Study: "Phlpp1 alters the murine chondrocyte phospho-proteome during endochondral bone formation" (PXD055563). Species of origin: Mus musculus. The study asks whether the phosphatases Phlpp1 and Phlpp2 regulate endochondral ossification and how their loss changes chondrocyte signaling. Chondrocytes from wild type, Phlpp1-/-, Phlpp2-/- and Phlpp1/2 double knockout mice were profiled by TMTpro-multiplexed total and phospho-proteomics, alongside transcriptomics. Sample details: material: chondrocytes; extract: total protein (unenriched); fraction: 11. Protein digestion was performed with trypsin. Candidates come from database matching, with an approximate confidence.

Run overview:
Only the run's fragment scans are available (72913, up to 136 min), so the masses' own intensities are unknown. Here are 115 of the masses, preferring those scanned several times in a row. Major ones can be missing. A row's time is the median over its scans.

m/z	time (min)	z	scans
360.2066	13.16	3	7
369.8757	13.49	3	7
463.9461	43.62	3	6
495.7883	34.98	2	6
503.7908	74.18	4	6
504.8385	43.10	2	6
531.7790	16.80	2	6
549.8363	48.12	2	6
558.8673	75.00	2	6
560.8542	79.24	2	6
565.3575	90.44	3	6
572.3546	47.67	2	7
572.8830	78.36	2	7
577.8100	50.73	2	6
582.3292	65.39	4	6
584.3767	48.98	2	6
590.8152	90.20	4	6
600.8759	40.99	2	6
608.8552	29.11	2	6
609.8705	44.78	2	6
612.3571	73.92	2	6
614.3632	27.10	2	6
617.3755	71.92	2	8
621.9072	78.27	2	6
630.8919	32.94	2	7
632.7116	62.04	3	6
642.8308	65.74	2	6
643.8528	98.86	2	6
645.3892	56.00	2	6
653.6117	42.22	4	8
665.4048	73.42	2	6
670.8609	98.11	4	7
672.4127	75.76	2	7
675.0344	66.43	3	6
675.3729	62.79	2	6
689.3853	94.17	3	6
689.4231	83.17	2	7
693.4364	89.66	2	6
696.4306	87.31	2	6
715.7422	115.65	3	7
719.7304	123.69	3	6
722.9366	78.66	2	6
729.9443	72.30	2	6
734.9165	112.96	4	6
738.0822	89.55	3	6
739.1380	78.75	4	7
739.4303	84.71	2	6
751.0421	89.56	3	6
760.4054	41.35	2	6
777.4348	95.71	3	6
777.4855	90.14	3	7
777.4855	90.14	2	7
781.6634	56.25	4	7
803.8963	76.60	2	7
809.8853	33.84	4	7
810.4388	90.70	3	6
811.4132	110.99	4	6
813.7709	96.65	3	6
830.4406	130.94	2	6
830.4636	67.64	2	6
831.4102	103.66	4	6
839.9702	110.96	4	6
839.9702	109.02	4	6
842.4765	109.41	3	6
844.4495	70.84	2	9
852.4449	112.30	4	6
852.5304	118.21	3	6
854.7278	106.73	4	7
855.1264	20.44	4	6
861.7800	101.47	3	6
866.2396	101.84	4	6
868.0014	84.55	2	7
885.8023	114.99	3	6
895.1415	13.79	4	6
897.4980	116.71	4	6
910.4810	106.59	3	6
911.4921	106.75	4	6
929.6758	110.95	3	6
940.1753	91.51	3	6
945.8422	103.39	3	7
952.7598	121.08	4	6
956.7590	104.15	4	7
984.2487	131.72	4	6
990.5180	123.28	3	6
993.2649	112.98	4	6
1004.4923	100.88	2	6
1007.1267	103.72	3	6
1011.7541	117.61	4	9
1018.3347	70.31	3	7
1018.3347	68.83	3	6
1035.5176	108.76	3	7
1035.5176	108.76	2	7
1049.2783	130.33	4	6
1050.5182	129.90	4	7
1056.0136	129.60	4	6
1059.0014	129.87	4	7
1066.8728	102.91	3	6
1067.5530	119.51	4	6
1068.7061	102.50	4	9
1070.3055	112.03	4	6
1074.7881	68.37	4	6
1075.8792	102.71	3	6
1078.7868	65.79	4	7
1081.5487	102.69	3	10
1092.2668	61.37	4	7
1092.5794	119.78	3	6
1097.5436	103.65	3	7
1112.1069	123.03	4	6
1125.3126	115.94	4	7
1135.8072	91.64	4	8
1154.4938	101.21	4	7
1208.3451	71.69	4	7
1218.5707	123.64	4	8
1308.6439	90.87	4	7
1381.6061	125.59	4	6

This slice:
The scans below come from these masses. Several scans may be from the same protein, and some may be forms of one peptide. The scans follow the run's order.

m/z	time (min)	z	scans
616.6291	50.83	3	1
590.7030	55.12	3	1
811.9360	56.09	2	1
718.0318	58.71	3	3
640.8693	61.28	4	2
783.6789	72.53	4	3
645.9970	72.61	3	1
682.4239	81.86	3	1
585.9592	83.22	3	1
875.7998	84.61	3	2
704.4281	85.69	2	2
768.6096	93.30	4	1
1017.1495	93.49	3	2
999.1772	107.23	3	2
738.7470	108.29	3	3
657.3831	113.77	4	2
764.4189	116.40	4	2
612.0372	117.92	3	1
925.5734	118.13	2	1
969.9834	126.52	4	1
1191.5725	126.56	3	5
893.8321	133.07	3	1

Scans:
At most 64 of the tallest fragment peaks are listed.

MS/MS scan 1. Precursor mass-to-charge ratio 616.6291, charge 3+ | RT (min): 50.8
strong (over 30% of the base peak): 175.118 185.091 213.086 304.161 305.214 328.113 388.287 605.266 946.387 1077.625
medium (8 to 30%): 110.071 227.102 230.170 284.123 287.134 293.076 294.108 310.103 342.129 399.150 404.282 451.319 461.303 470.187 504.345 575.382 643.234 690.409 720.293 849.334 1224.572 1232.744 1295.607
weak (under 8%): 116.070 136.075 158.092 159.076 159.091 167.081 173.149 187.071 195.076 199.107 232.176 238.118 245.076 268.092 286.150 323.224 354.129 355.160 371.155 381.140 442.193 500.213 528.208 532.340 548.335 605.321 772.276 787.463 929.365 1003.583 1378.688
Sequences that fit:
- DPDAAK[TMTpro]PEDWDER: 0.99
From: Calreticulin (Calr, P14211)
Assigned peaks: [(175.12, "y1"), (304.16, "y2"), (605.27, "y4"), (720.29, "y5"), (849.33, "y6"), (946.39, "y7"), (1378.69, "y8"), (213.09, "b2"), (328.11, "b3"), (399.15, "b4"), (470.19, "b5"), (158.09, "y1-NH3"), (286.15, "y2-H2O"), (287.13, "y2-NH3"), (929.37, "y7-NH3"), (195.08, "b2-H2O"), (310.10, "b3-H2O"), (381.14, "b4-H2O"), (185.09, "a2"), (371.16, "a4"), (442.19, "a5"), (159.08, "int DA-CO"), (187.07, "int DA"), (199.11, "int PE-CO"), (227.10, "int PE"), (245.08, "int ED"), (284.12, "int PDA"), (342.13, "int PED"), (355.16, "int PDAA"), (504.35, "int AK[TMTpro]"), (528.21, "int PEDW"), (575.38, "int AAK[TMTpro]"), (643.23, "int PEDWD"), (690.41, "int DAAK[TMTpro]"), (772.28, "int PEDWDE"), (787.46, "int PDAAK[TMTpro]"), (159.09, "imm. W"), (305.21, "tag ion")]

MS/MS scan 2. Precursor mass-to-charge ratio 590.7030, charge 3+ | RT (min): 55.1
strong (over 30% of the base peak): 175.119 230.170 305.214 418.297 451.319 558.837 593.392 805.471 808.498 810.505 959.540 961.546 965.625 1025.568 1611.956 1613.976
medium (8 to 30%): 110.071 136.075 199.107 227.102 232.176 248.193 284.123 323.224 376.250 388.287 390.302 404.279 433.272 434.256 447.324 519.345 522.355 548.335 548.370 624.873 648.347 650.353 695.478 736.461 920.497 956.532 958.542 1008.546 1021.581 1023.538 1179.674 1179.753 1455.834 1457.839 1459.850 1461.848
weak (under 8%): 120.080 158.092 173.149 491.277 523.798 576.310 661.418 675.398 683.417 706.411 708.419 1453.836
Sequences that fit:
- [TMTpro]-IK[TMTpro]DPDAAK[TMTpro]: 0.99
From: Calreticulin (Calr, P14211)
Assigned peaks: [(451.32, "y1"), (522.36, "y2"), (593.39, "y3"), (708.42, "y4"), (805.47, "y5"), (920.50, "y6"), (418.30, "b1"), (965.63, "b3"), (624.87, "b6++"), (390.30, "a1"), (284.12, "int PDA"), (305.21, "tag ion")]

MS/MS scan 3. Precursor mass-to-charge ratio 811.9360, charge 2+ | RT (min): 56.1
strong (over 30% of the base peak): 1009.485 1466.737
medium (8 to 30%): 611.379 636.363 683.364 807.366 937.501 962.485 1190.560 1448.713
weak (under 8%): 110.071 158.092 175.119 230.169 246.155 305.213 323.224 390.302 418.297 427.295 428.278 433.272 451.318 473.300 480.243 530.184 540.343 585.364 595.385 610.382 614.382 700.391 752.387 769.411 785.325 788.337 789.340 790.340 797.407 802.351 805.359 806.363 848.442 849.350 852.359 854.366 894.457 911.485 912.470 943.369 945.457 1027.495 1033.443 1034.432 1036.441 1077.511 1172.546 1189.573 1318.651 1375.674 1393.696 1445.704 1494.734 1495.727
Sequences that fit:
- [TMTpro]-QIDNPDYK[TMTpro] + a sodium ion in place of a proton (+21.982 Da) (site open): 0.90
From: Calreticulin (Calr, P14211)
Assigned peaks: [(451.32, "y1"), (614.38, "y2"), (1077.51, "y6"), (433.27, "b1"), (683.36, "b3"), (797.41, "b4"), (894.46, "b5"), (1009.49, "b6"), (1172.55, "b7"), (769.41, "a4"), (305.21, "tag ion")]

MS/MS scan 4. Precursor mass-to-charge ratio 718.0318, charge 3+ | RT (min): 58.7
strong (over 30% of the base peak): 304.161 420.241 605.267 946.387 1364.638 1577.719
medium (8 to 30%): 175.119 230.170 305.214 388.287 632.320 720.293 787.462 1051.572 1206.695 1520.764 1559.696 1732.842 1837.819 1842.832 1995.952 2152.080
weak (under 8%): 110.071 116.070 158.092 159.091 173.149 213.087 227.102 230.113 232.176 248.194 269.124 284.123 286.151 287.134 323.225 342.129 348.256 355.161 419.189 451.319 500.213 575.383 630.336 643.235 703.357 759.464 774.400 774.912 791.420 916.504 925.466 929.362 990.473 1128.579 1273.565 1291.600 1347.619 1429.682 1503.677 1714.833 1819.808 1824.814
Relative to scan 1, the neutral mass is about 304.21 Da heavier. The peaks in common include that scan's y1, y2, y4, y5 and y7. Shifted by that mass: that scan's b3 to 632.32, b4 to 703.36, b5 to 774.40.
Sequences that fit:
- [TMTpro]-DPDAAK[TMTpro]PEDWDER: 0.99
From: Calreticulin (Calr, P14211)
Assigned peaks: [(175.12, "y1"), (304.16, "y2"), (419.19, "y3"), (605.27, "y4"), (720.29, "y5"), (946.39, "y7"), (1520.76, "y10"), (1732.84, "y12"), (420.24, "b1"), (632.32, "b3"), (703.36, "b4"), (774.40, "b5"), (1206.70, "b6"), (158.09, "y1-NH3"), (286.15, "y2-H2O"), (287.13, "y2-NH3"), (929.36, "y7-NH3"), (1714.83, "y12-H2O"), (2152.08, "p"), (213.09, "int PD"), (227.10, "int PE"), (284.12, "int PDA"), (342.13, "int PED"), (355.16, "int PDAA"), (575.38, "int AAK[TMTpro]"), (643.24, "int PEDWD"), (787.46, "int PDAAK[TMTpro]"), (159.09, "imm. W"), (305.21, "tag ion")]

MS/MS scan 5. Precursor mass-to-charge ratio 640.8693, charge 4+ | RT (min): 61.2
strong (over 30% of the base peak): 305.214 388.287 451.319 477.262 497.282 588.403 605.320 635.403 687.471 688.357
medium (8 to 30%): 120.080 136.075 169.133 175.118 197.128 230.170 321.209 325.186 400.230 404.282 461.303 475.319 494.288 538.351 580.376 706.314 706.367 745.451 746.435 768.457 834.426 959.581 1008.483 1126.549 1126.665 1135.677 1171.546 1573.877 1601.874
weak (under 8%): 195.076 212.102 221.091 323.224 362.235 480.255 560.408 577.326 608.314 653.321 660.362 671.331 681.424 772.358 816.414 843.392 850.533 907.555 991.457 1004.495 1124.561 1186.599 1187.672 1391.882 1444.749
Sequences that fit:
- [TMTpro]-GDQTQSTFK[TMTpro]PVQPSK[TMTpro]: 0.99
From: E3 ubiquitin/ISG15 ligase TRIM25 (Trim25, Q61510)
Assigned peaks: [(451.32, "y1"), (538.35, "y2"), (635.40, "y3"), (959.58, "y6"), (1391.88, "y7"), (362.24, "b1"), (477.26, "b2"), (605.32, "b3"), (706.37, "b4"), (834.43, "b5"), (1601.87, "b9"), (745.45, "y4-H2O"), (746.44, "y4-NH3"), (688.36, "b4-H2O"), (816.41, "b5-H2O"), (1004.50, "b7-H2O"), (577.33, "a3"), (1573.88, "a9"), (325.19, "int PVQ"), (681.42, "int TFK[TMTpro]"), (768.46, "int STFK[TMTpro]"), (120.08, "imm. F"), (305.21, "tag ion")]

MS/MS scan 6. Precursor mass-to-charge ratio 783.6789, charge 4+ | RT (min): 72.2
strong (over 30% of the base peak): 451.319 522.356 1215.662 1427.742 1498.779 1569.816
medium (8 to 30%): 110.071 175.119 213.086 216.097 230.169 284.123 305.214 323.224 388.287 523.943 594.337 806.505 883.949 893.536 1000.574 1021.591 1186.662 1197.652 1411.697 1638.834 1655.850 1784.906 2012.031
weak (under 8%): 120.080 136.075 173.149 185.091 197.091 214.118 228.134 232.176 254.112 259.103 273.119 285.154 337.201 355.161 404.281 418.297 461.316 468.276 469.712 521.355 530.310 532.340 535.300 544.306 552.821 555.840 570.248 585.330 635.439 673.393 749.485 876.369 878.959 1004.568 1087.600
Sequences that fit:
- [TMTpro]-RPDVVESQPDAASQLNVGASGNLAK[TMTpro]: 0.99
From: Methionine adenosyltransferase 2 subunit beta (Mat2b, Q99LB6)
Assigned peaks: [(451.32, "y1"), (522.36, "y2"), (635.44, "y3"), (749.49, "y4"), (806.51, "y5"), (893.54, "y6"), (1021.59, "y8"), (461.32, "b1"), (673.39, "b3"), (337.20, "b3++"), (1000.57, "b6"), (1087.60, "b7"), (544.31, "b7++"), (1215.66, "b8"), (1427.74, "b10"), (1498.78, "b11"), (1569.82, "b12"), (1784.91, "b14"), (2012.03, "b16"), (1004.57, "y8-NH3"), (535.30, "b7-H2O++"), (1197.65, "b8-H2O"), (1638.83, "b13-H2O"), (883.95, "b14-H2O++"), (185.09, "int PD-CO"), (213.09, "int PD"), (214.12, "int NV"), (216.10, "int SQ"), (228.13, "int LN"), (259.10, "int SGN"), (273.12, "int GASG"), (284.12, "int PDA"), (285.15, "int GNL"), (355.16, "int PDAA"), (570.25, "int PDAASQ"), (305.21, "tag ion")]

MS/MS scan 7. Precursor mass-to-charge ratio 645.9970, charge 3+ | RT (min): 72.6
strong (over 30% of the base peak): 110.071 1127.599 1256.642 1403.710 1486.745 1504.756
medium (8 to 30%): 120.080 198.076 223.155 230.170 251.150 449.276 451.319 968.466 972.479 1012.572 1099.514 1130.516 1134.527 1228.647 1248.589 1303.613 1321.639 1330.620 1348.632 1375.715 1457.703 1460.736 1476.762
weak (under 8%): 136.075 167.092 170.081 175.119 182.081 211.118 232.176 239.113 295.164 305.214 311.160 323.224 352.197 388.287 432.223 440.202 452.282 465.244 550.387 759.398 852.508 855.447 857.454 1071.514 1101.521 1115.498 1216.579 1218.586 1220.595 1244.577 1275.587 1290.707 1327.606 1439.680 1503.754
Sequences that fit:
- [TMTpro]-C[Carbamidomethyl]K[TMTpro]DDEFTHLY: 0.99
From: Calreticulin (Calr, P14211)
Assigned peaks: [(182.08, "y1"), (295.16, "y2"), (432.22, "y3"), (465.24, "b1"), (449.28, "b2++"), (1012.57, "b3"), (1127.60, "b4"), (1256.64, "b5"), (1403.71, "b6"), (1504.76, "b7"), (1486.75, "b7-H2O"), (1228.65, "a5"), (1375.72, "a6"), (1476.76, "a7"), (211.12, "int TH-CO"), (223.16, "int HL-CO"), (239.11, "int TH"), (251.15, "int HL"), (352.20, "int THL"), (110.07, "imm. H"), (120.08, "imm. F"), (136.08, "imm. Y"), (305.21, "tag ion")]

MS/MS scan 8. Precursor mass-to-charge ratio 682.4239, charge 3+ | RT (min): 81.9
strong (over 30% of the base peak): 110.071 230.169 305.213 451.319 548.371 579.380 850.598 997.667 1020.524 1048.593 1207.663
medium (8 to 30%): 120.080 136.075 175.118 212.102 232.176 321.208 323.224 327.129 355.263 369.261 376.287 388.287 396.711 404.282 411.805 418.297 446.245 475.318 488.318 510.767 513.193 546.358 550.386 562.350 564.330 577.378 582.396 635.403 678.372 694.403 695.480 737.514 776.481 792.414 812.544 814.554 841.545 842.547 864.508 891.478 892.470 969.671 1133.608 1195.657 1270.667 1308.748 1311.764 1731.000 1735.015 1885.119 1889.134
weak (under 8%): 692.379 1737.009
Sequences that fit:
- [TMTpro]-K[TMTpro]LFPSGLDQK[TMTpro]: 0.99
From: Calreticulin (Calr, P14211)
Assigned peaks: [(451.32, "y1"), (579.38, "y2"), (694.40, "y3"), (864.51, "y5"), (1048.59, "y7"), (1195.66, "y8"), (1308.75, "y9"), (737.51, "b1"), (369.26, "b1++"), (850.60, "b2"), (997.67, "b3"), (562.35, "y2-NH3"), (969.67, "a3"), (120.08, "imm. F"), (305.21, "tag ion")]

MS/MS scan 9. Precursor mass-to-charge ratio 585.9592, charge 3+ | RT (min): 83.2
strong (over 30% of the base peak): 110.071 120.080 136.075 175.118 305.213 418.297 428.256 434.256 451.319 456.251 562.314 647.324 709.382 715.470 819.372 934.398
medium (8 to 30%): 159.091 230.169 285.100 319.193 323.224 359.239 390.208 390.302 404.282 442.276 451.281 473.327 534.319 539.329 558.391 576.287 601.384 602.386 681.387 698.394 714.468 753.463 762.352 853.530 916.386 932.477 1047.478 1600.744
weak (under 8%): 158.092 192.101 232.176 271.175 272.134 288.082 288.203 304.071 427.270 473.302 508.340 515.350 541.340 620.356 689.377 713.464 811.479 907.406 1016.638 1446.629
Sequences that fit:
- [TMTpro]-EQFLDGDAWTNR: 0.99
From: Calreticulin (Calr, P14211)
Assigned peaks: [(175.12, "y1"), (390.21, "y3"), (576.29, "y4"), (647.32, "y5"), (762.35, "y6"), (819.37, "y7"), (934.40, "y8"), (1047.48, "y9"), (434.26, "b1"), (562.31, "b2"), (709.38, "b3"), (158.09, "y1-NH3"), (272.13, "y2-NH3"), (916.39, "y8-H2O"), (534.32, "a2"), (681.39, "a3"), (288.08, "int DGD"), (120.08, "imm. F"), (159.09, "imm. W"), (305.21, "tag ion")]

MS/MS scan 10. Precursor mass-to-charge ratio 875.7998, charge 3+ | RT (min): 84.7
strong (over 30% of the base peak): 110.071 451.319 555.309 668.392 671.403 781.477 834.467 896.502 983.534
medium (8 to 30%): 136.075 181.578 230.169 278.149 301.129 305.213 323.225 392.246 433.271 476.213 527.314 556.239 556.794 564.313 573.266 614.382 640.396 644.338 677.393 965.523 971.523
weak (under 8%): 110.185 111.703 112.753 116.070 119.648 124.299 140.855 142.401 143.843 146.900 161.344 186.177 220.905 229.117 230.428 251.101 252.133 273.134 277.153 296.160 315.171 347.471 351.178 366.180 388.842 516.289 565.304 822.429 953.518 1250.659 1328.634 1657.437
Sequences that fit:
- [TMTpro]-SYLIDSPPTYNVHYGYK[TMTpro]: 0.99
From: Prostaglandin G/H synthase 2 (Ptgs2, Q05769)
Assigned peaks: [(451.32, "y1"), (614.38, "y2"), (671.40, "y3"), (834.47, "y4"), (971.52, "y5"), (392.25, "b1"), (555.31, "b2"), (668.39, "b3"), (781.48, "b4"), (896.50, "b5"), (983.53, "b6"), (965.52, "b6-H2O"), (527.31, "a2"), (640.40, "a3"), (229.12, "int ID"), (273.13, "int HY-CO"), (277.15, "int YL"), (278.15, "int PPT-H2O"), (296.16, "int PPT"), (301.13, "int HY"), (351.18, "int NVH"), (476.21, "int PTYN"), (573.27, "int PPTYN"), (110.07, "imm. H"), (136.08, "imm. Y"), (305.21, "tag ion")]

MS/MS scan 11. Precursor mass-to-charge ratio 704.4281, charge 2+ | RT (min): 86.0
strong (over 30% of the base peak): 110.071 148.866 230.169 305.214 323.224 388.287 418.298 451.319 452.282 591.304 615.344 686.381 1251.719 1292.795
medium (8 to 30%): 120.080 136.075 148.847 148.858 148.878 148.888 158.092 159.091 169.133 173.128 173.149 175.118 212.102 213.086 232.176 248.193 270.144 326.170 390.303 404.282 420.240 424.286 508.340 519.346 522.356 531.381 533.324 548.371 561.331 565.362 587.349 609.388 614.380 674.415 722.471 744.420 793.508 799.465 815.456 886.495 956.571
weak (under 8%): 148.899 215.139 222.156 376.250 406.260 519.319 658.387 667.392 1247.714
Sequences that fit:
- [TMTpro]-FYALSAK[TMTpro]: 0.99
From: Calreticulin (Calr, P14211)
Assigned peaks: [(451.32, "y1"), (522.36, "y2"), (609.39, "y3"), (722.47, "y4"), (793.51, "y5"), (956.57, "y6"), (452.28, "b1"), (615.34, "b2"), (686.38, "b3"), (799.47, "b4"), (886.50, "b5"), (424.29, "a1"), (587.35, "a2"), (658.39, "a3"), (120.08, "imm. F"), (136.08, "imm. Y"), (305.21, "tag ion")]

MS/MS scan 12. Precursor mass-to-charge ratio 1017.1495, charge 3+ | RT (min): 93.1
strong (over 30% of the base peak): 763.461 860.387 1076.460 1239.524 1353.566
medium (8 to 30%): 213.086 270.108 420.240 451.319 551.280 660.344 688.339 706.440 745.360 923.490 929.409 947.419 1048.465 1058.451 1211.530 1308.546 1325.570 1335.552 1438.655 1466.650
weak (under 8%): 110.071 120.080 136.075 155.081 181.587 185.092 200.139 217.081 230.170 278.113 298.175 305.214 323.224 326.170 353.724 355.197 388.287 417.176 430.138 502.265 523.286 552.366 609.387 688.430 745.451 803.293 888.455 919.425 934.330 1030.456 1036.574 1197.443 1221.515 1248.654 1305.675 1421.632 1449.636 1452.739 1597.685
Sequences that fit:
- [TMTpro]-DMHGDSEYNIMFGPDIC[Carbamidomethyl]GPGTK[TMTpro]: 0.99
From: Calreticulin (Calr, P14211)
Assigned peaks: [(451.32, "y1"), (552.37, "y2"), (609.39, "y3"), (706.44, "y4"), (353.72, "y4++"), (763.46, "y5"), (923.49, "y6"), (1036.57, "y7"), (1248.65, "y9"), (1305.68, "y10"), (1452.74, "y11"), (420.24, "b1"), (551.28, "b2"), (688.34, "b3"), (745.36, "b4"), (860.39, "b5"), (947.42, "b6"), (1076.46, "b7"), (1239.52, "b8"), (1353.57, "b9"), (1466.65, "b10"), (1597.69, "b11"), (688.43, "y4-H2O"), (745.45, "y5-H2O"), (929.41, "b6-H2O"), (1058.45, "b7-H2O"), (1221.52, "b8-H2O"), (1335.55, "b9-H2O"), (523.29, "a2"), (660.34, "a3"), (919.43, "a6"), (1048.47, "a7"), (1211.53, "a8"), (1325.57, "a9"), (1438.66, "a10"), (155.08, "int GP"), (185.09, "int PD-CO"), (213.09, "int PD"), (217.08, "int SE"), (270.11, "int GPD"), (278.11, "int YN"), (326.17, "int PDI"), (417.18, "int FGPD"), (110.07, "imm. H"), (120.08, "imm. F"), (136.08, "imm. Y"), (305.21, "tag ion")]

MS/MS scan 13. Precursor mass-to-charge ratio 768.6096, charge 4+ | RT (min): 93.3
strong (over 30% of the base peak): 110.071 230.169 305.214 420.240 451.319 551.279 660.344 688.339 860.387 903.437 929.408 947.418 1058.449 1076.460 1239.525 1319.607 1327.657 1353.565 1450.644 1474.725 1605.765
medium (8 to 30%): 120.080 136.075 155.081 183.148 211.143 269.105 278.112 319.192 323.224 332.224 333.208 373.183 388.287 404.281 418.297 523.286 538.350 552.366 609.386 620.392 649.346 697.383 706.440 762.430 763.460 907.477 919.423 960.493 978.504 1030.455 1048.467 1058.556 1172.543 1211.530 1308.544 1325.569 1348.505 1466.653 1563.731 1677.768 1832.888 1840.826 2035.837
Relative to scan 12, this peptide measures about 21.98 Da heavier. Shared peaks include that scan's b8, b9, b10, y1, y2, y3, y4 and y5. Shifted by that mass: scan 12's y10 to 1327.66, y11 to 1474.73.
Sequences that fit:
- [TMTpro]-DMHGDSEYNIMFGPDIC[Carbamidomethyl]GPGTK[TMTpro] and a sodium ion in place of a proton (+21.982 Da), position not fixed by the fragments: 0.90
From: Calreticulin (Calr, P14211)
Assigned peaks: [(451.32, "y1"), (552.37, "y2"), (609.39, "y3"), (706.44, "y4"), (763.46, "y5"), (1327.66, "y10"), (1474.73, "y11"), (1605.77, "y12"), (1832.89, "y14"), (420.24, "b1"), (551.28, "b2"), (688.34, "b3"), (373.18, "b4++"), (860.39, "b5"), (947.42, "b6"), (1076.46, "b7"), (1239.53, "b8"), (1353.57, "b9"), (1466.65, "b10"), (2035.84, "b15"), (929.41, "b6-H2O"), (1058.45, "b7-H2O"), (523.29, "a2"), (660.34, "a3"), (919.42, "a6"), (1048.47, "a7"), (1211.53, "a8"), (1325.57, "a9"), (155.08, "int GP"), (269.11, "int MH"), (278.11, "int YN"), (110.07, "imm. H"), (120.08, "imm. F"), (136.08, "imm. Y"), (305.21, "tag ion")]

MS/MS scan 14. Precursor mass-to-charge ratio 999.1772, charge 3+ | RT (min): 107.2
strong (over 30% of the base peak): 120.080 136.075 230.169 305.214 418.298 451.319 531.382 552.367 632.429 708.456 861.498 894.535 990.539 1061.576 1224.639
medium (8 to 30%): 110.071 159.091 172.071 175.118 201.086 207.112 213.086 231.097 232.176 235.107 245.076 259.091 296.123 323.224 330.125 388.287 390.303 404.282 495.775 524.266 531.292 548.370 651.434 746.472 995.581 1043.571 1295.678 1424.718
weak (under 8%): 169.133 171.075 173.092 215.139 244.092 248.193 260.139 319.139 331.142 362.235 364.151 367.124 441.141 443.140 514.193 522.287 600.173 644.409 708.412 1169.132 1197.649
Sequences that fit:
- [TMTpro]-LITNDEAYAEEFGNETWGVTK[TMTpro]: 0.99
From: Calreticulin (Calr, P14211)
Assigned peaks: [(451.32, "y1"), (552.37, "y2"), (651.43, "y3"), (708.46, "y4"), (894.54, "y5"), (995.58, "y6"), (418.30, "b1"), (531.38, "b2"), (632.43, "b3"), (746.47, "b4"), (861.50, "b5"), (990.54, "b6"), (1061.58, "b7"), (1224.64, "b8"), (1295.68, "b9"), (1424.72, "b10"), (1043.57, "b7-H2O"), (390.30, "a1"), (172.07, "int GN"), (173.09, "int EA-CO"), (201.09, "int EA"), (207.11, "int AY-CO"), (213.09, "int ET-H2O"), (215.14, "int IT"), (231.10, "int ET"), (235.11, "int AY"), (244.09, "int NE"), (245.08, "int DE"), (259.09, "int EE"), (319.14, "int FGN"), (364.15, "int EAY"), (120.08, "imm. F"), (136.08, "imm. Y"), (159.09, "imm. W"), (305.21, "tag ion")]

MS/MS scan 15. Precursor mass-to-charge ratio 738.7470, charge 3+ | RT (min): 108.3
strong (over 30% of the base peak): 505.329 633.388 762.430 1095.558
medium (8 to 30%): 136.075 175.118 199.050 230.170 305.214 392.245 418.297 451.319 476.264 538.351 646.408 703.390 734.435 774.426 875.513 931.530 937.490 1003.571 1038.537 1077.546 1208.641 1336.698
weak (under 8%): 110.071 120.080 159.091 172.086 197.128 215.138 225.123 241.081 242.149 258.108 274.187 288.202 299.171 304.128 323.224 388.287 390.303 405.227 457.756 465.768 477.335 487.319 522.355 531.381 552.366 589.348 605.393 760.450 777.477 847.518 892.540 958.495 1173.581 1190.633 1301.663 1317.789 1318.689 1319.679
Sequences that fit:
- [TMTpro]-SLQELQIGTYANIAMVR picked at isotope +3: 0.99
From: 5'-AMP-activated protein kinase subunit gamma-1 (Prkag1, O54950)
Assigned peaks: [(175.12, "y1"), (274.19, "y2"), (405.23, "y3"), (476.26, "y4"), (589.35, "y5"), (703.39, "y6"), (774.43, "y7"), (937.49, "y8"), (1038.54, "y9"), (1095.56, "y10"), (1208.64, "y11"), (1336.70, "y12"), (392.25, "b1"), (505.33, "b2"), (633.39, "b3"), (762.43, "b4"), (875.51, "b5"), (1003.57, "b6"), (1077.55, "y10-H2O"), (1190.63, "y11-H2O"), (1318.69, "y12-H2O"), (1319.68, "y12-NH3"), (487.32, "b2-H2O"), (477.34, "a2"), (605.39, "a3"), (734.44, "a4"), (847.52, "a5"), (242.15, "int LQ"), (258.11, "int QE"), (299.17, "int QIG"), (136.08, "imm. Y"), (305.21, "tag ion")]

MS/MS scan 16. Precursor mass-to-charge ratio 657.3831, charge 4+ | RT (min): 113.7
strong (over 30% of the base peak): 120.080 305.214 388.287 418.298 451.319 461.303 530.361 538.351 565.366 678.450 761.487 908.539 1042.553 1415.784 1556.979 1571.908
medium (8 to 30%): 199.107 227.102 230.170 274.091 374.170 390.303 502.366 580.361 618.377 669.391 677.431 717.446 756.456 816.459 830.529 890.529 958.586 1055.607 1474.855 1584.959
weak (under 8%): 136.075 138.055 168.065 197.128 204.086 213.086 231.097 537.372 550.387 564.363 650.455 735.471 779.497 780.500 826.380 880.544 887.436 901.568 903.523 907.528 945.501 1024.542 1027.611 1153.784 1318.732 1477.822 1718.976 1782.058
Sequences that fit:
- [TMTpro]-LFITEFPK[TMTpro]PEFMSK[TMTpro]: 0.99
From: 5'-AMP-activated protein kinase subunit gamma-1 (Prkag1, O54950)
Assigned peaks: [(451.32, "y1"), (538.35, "y2"), (669.39, "y3"), (816.46, "y4"), (945.50, "y5"), (1042.55, "y6"), (1474.86, "y7"), (1571.91, "y8"), (1718.98, "y9"), (418.30, "b1"), (565.37, "b2"), (678.45, "b3"), (779.50, "b4"), (908.54, "b5"), (1055.61, "b6"), (1584.96, "b8"), (1024.54, "y6-H2O"), (761.49, "b4-H2O"), (890.53, "b5-H2O"), (390.30, "a1"), (537.37, "a2"), (650.46, "a3"), (880.54, "a5"), (1027.61, "a6"), (199.11, "int PE-CO"), (213.09, "int TE-H2O"), (227.10, "int PE"), (231.10, "int TE"), (374.17, "int EFP"), (502.37, "int PK[TMTpro]-CO"), (530.36, "int PK[TMTpro]"), (677.43, "int FPK[TMTpro]"), (756.46, "int PK[TMTpro]PE"), (903.52, "int PK[TMTpro]PEF"), (120.08, "imm. F"), (305.21, "tag ion")]

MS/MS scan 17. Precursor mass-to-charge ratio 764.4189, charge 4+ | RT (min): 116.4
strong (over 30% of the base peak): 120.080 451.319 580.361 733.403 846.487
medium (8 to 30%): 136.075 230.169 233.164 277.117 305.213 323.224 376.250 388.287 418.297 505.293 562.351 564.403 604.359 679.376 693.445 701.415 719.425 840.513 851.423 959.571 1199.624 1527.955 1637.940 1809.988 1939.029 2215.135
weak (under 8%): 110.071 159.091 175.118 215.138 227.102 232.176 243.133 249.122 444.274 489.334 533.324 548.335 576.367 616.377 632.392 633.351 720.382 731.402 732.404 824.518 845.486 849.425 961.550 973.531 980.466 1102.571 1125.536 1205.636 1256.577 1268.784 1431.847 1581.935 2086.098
Sequences that fit:
- [TMTpro]-AEVELIMDK[TMTpro]GDEFEFLEK[TMTpro]: 0.99
From: E3 ubiquitin/ISG15 ligase TRIM25 (Trim25, Q61510)
Assigned peaks: [(451.32, "y1"), (580.36, "y2"), (693.45, "y3"), (840.51, "y4"), (376.25, "b1"), (505.29, "b2"), (604.36, "b3"), (733.40, "b4"), (846.49, "b5"), (959.57, "b6"), (1205.64, "b8"), (1637.94, "b9"), (1809.99, "b11"), (1939.03, "b12"), (2086.10, "b13"), (2215.14, "b14"), (562.35, "y2-H2O"), (576.37, "a3"), (215.14, "int EL-CO"), (243.13, "int EL"), (249.12, "int EF-CO"), (277.12, "int EF"), (548.34, "int DK[TMTpro]"), (679.38, "int MDK[TMTpro]"), (720.38, "int DK[TMTpro]GD"), (120.08, "imm. F"), (305.21, "tag ion")]

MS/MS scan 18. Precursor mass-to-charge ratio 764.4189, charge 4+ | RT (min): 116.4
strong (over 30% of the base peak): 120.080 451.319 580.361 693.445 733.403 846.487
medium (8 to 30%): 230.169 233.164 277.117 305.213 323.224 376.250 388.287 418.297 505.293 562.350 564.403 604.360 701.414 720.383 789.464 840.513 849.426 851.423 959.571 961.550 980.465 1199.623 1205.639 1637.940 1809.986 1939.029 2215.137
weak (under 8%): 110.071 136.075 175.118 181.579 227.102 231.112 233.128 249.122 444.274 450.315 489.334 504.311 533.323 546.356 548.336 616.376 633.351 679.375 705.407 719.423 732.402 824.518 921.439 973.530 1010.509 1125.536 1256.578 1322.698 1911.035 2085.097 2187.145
The same precursor as scan 17 and at about the same time. Shared peaks include that scan's b9, b11, b12, b14, y1, y2, y3 and y4.
Sequences that fit:
- [TMTpro]-AEVELIMDK[TMTpro]GDEFEFLEK[TMTpro]: 0.99
From: E3 ubiquitin/ISG15 ligase TRIM25 (Trim25, Q61510)
Assigned peaks: [(451.32, "y1"), (580.36, "y2"), (693.45, "y3"), (840.51, "y4"), (376.25, "b1"), (505.29, "b2"), (604.36, "b3"), (733.40, "b4"), (846.49, "b5"), (959.57, "b6"), (1205.64, "b8"), (1637.94, "b9"), (1809.99, "b11"), (1939.03, "b12"), (2215.14, "b14"), (562.35, "y2-H2O"), (705.41, "a4"), (1911.04, "a12"), (2187.15, "a14"), (249.12, "int EF-CO"), (277.12, "int EF"), (548.34, "int DK[TMTpro]"), (679.38, "int MDK[TMTpro]"), (720.38, "int DK[TMTpro]GD"), (120.08, "imm. F"), (305.21, "tag ion")]

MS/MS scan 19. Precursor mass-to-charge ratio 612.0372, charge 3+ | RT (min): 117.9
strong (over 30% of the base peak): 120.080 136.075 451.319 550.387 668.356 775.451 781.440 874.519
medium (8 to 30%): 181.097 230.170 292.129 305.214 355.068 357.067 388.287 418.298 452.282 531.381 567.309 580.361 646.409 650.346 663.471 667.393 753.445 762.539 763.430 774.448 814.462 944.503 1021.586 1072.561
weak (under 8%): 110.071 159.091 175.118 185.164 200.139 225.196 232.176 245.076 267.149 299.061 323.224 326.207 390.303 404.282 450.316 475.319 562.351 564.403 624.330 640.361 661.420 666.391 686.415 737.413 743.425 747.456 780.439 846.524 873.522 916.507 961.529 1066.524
Sequences that fit:
- [TMTpro]-FDTIYQVLVK[TMTpro]: 0.99
From: E3 ubiquitin/ISG15 ligase TRIM25 (Trim25, Q61510)
Assigned peaks: [(451.32, "y1"), (550.39, "y2"), (663.47, "y3"), (762.54, "y4"), (452.28, "b1"), (567.31, "b2"), (668.36, "b3"), (781.44, "b4"), (944.50, "b5"), (1072.56, "b6"), (650.35, "b3-H2O"), (763.43, "b4-H2O"), (640.36, "a3"), (753.45, "a4"), (916.51, "a5"), (292.13, "int YQ"), (120.08, "imm. F"), (136.08, "imm. Y"), (305.21, "tag ion")]
Likely interfering peptide: [TMTpro]-LLDEVFFSEK[TMTpro]/3 at m/z 612.35, with b2 531.38, y2 580.36, b3 646.41, y3 667.39, b4 775.45, y4 814.46, b5 874.52, y5 961.53, b6 1021.59

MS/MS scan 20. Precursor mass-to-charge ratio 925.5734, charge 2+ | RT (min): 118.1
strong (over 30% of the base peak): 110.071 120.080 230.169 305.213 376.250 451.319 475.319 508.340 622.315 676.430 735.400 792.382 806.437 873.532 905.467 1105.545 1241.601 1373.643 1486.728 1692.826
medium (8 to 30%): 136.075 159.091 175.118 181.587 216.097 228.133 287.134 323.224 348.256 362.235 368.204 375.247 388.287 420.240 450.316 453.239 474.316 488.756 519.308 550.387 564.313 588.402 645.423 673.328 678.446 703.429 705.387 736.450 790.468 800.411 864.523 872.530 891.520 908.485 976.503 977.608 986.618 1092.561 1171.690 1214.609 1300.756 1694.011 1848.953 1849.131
Sequences that fit:
- [TMTpro]-AVLGLDLWQVK[TMTpro]: 0.99
From: Calreticulin (Calr, P14211)
Assigned peaks: [(451.32, "y1"), (550.39, "y2"), (678.45, "y3"), (864.52, "y4"), (977.61, "y5"), (376.25, "b1"), (475.32, "b2"), (588.40, "b3"), (645.42, "b4"), (873.53, "b6"), (986.62, "b7"), (1300.76, "b9"), (348.26, "a1"), (159.09, "imm. W"), (305.21, "tag ion")]

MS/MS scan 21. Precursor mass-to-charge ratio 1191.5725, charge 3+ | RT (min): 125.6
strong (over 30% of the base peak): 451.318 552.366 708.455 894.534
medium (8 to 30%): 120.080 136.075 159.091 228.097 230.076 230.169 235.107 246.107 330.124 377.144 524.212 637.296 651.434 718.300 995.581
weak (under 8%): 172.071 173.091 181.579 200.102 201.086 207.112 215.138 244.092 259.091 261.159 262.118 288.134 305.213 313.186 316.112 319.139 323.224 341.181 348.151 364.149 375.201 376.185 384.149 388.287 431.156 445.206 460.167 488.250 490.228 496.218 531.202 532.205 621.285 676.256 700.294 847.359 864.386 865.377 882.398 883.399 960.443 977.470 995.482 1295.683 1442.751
Relative to scan 14, the neutral mass is about 577.19 Da heavier. Shared peaks include that scan's y1, y2, y3, y4, y5 and y6. Moved by the same mass: that scan's b1 to 995.48 (b9 here).
Sequences that fit:
- SGTIFDNFLITNDEAYAEEFGNETWGVTK[TMTpro]: 0.90
From: Calreticulin (Calr, P14211)
Assigned peaks: [(451.32, "y1"), (552.37, "y2"), (651.43, "y3"), (708.46, "y4"), (894.53, "y5"), (995.58, "y6"), (1295.68, "y9"), (1442.75, "y10"), (246.11, "b3"), (621.29, "b6"), (882.40, "b8"), (995.48, "b9"), (228.10, "b3-H2O"), (341.18, "b4-H2O"), (488.25, "b5-H2O"), (718.30, "b7-NH3"), (864.39, "b8-H2O"), (865.38, "b8-NH3"), (977.47, "b9-H2O"), (172.07, "int GN"), (173.09, "int EA-CO"), (201.09, "int EA"), (207.11, "int AY-CO"), (215.14, "int TI"), (230.08, "int DN"), (235.11, "int AY"), (244.09, "int NE"), (259.09, "int EE"), (261.16, "int IF"), (262.12, "int NF"), (288.13, "int TW"), (316.11, "int DEA"), (319.14, "int FGN"), (364.15, "int EAY"), (375.20, "int NFL"), (376.19, "int IFD"), (377.14, "int FDN"), (460.17, "int TNDE"), (490.23, "int IFDN"), (524.21, "int FDNF"), (120.08, "imm. F"), (136.08, "imm. Y"), (159.09, "imm. W"), (305.21, "tag ion")]

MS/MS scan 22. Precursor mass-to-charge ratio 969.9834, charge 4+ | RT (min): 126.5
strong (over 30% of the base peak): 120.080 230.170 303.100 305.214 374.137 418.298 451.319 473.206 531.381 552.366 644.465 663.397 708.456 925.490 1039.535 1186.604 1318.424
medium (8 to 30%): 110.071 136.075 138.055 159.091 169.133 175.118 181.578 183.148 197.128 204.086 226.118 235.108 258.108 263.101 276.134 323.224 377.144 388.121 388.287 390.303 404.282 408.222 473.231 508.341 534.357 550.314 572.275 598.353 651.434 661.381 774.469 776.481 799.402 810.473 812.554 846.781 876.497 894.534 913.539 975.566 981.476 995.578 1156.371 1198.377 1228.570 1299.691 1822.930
Relative to scan 21, this peptide measures about 304.21 Da heavier. The peaks in common include that scan's y1, y2, y3, y4, y5 and y6. Shifted by that mass: scan 21's b3 to 550.31, b6 to 925.49, b8 to 1186.60, b9 to 1299.69.
Sequences that fit:
- [TMTpro]-SGTIFDNFLITNDEAYAEEFGNETWGVTK[TMTpro]: 0.90
From: Calreticulin (Calr, P14211)
Assigned peaks: [(451.32, "y1"), (552.37, "y2"), (651.43, "y3"), (708.46, "y4"), (894.53, "y5"), (995.58, "y6"), (550.31, "b3"), (663.40, "b4"), (810.47, "b5"), (925.49, "b6"), (1039.54, "b7"), (1186.60, "b8"), (1299.69, "b9"), (534.36, "y2-H2O"), (377.14, "int FDN"), (120.08, "imm. F"), (136.08, "imm. Y"), (159.09, "imm. W"), (305.21, "tag ion")]

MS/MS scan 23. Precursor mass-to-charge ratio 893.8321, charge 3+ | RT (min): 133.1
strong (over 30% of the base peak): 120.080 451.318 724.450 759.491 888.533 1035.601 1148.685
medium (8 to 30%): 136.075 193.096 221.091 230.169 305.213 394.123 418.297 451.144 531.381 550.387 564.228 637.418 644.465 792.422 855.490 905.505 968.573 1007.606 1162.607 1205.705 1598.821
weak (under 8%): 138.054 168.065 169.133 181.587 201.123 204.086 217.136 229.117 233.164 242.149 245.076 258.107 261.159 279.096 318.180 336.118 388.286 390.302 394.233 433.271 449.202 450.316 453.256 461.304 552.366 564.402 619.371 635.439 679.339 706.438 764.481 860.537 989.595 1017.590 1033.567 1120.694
Sequences that fit:
- [TMTpro]-LLLDEFLGYDDILMSSVK[TMTpro]: 0.99
From: Membralin (Tmem259, Q8CIV2)
Assigned peaks: [(451.32, "y1"), (550.39, "y2"), (637.42, "y3"), (724.45, "y4"), (855.49, "y5"), (968.57, "y6"), (418.30, "b1"), (531.38, "b2"), (644.47, "b3"), (759.49, "b4"), (888.53, "b5"), (1035.60, "b6"), (1148.69, "b7"), (1205.71, "b8"), (1598.82, "b11"), (706.44, "y4-H2O"), (1017.59, "b6-H2O"), (390.30, "a1"), (860.54, "a5"), (1007.61, "a6"), (1120.69, "a7"), (193.10, "int GY-CO"), (201.12, "int LD-CO"), (221.09, "int GY"), (229.12, "int LD"), (233.16, "int FL-CO"), (245.08, "int DE"), (261.16, "int FL"), (279.10, "int YD"), (318.18, "int FLG"), (336.12, "int GYD"), (394.12, "int YDD"), (449.20, "int LGYD"), (451.14, "int GYDD"), (120.08, "imm. F"), (136.08, "imm. Y"), (305.21, "tag ion")]
Likely interfering peptide: [TMTpro]-QMDLLQEFYETTLEALK[TMTpro]/3 at m/z 894.15, with y2 564.40, y3 635.44, b3 679.34, y4 764.48, b4 792.42, b5 905.51, b6 1033.57, b7 1162.61

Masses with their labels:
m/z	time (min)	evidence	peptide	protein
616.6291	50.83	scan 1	DPDAAK[TMTpro]PEDWDER	Calr
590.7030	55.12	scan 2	[TMTpro]-IK[TMTpro]DPDAAK[TMTpro]	Calr
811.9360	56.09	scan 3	[TMTpro]-QIDNPDYK[TMTpro] plus a sodium ion in place of a proton (+21.982 Da), site not determined	Calr
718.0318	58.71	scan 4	[TMTpro]-DPDAAK[TMTpro]PEDWDER	Calr
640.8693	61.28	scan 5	[TMTpro]-GDQTQSTFK[TMTpro]PVQPSK[TMTpro]	Trim25
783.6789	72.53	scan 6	[TMTpro]-RPDVVESQPDAASQLNVGASGNLAK[TMTpro]	Mat2b
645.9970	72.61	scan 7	[TMTpro]-C[Carbamidomethyl]K[TMTpro]DDEFTHLY	Calr
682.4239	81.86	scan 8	[TMTpro]-K[TMTpro]LFPSGLDQK[TMTpro]	Calr
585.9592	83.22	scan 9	[TMTpro]-EQFLDGDAWTNR	Calr
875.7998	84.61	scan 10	[TMTpro]-SYLIDSPPTYNVHYGYK[TMTpro]	Ptgs2
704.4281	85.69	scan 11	[TMTpro]-FYALSAK[TMTpro]	Calr
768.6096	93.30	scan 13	[TMTpro]-DMHGDSEYNIMFGPDIC[Carbamidomethyl]GPGTK[TMTpro] and a sodium ion in place of a proton (+21.982 Da), position not fixed by the fragments	Calr
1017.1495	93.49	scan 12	[TMTpro]-DMHGDSEYNIMFGPDIC[Carbamidomethyl]GPGTK[TMTpro]	Calr
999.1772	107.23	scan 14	[TMTpro]-LITNDEAYAEEFGNETWGVTK[TMTpro]	Calr
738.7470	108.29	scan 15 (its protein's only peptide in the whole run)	[TMTpro]-SLQELQIGTYANIAMVR picked at isotope +3	Prkag1 (rests on one peptide)
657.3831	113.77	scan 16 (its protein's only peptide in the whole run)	[TMTpro]-LFITEFPK[TMTpro]PEFMSK[TMTpro]	Prkag1 (rests on one peptide)
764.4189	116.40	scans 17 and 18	[TMTpro]-AEVELIMDK[TMTpro]GDEFEFLEK[TMTpro]	Trim25
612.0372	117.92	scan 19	[TMTpro]-FDTIYQVLVK[TMTpro]	Trim25
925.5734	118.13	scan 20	[TMTpro]-AVLGLDLWQVK[TMTpro]	Calr
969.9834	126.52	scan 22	[TMTpro]-SGTIFDNFLITNDEAYAEEFGNETWGVTK[TMTpro]	Calr
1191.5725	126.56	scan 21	SGTIFDNFLITNDEAYAEEFGNETWGVTK[TMTpro]	Calr
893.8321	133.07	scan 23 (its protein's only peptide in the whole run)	[TMTpro]-LLLDEFLGYDDILMSSVK[TMTpro]	Tmem259 (rests on one peptide)

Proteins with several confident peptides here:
- Scans 1, 2, 3, 4, 7, 8, 9, 11, 12, 13, 14, 20, 21 and 22: 11 peptides of Calreticulin (Calr, P14211). These scans cover residues 25-36, 74-80, 111-142, 163-172, 208-222, 279-286 and 312-351 of its 416 residues.
- Scans 5, 17, 18 and 19: 3 peptides of E3 ubiquitin/ISG15 ligase TRIM25 (Trim25, Q61510). These scans cover residues 273-282, 292-309 and 368-382 of its 634 residues.
- Scans 15 and 16: 2 peptides of 5'-AMP-activated protein kinase subunit gamma-1 (Prkag1, O54950). These scans cover residues 177-207 of its 330 residues.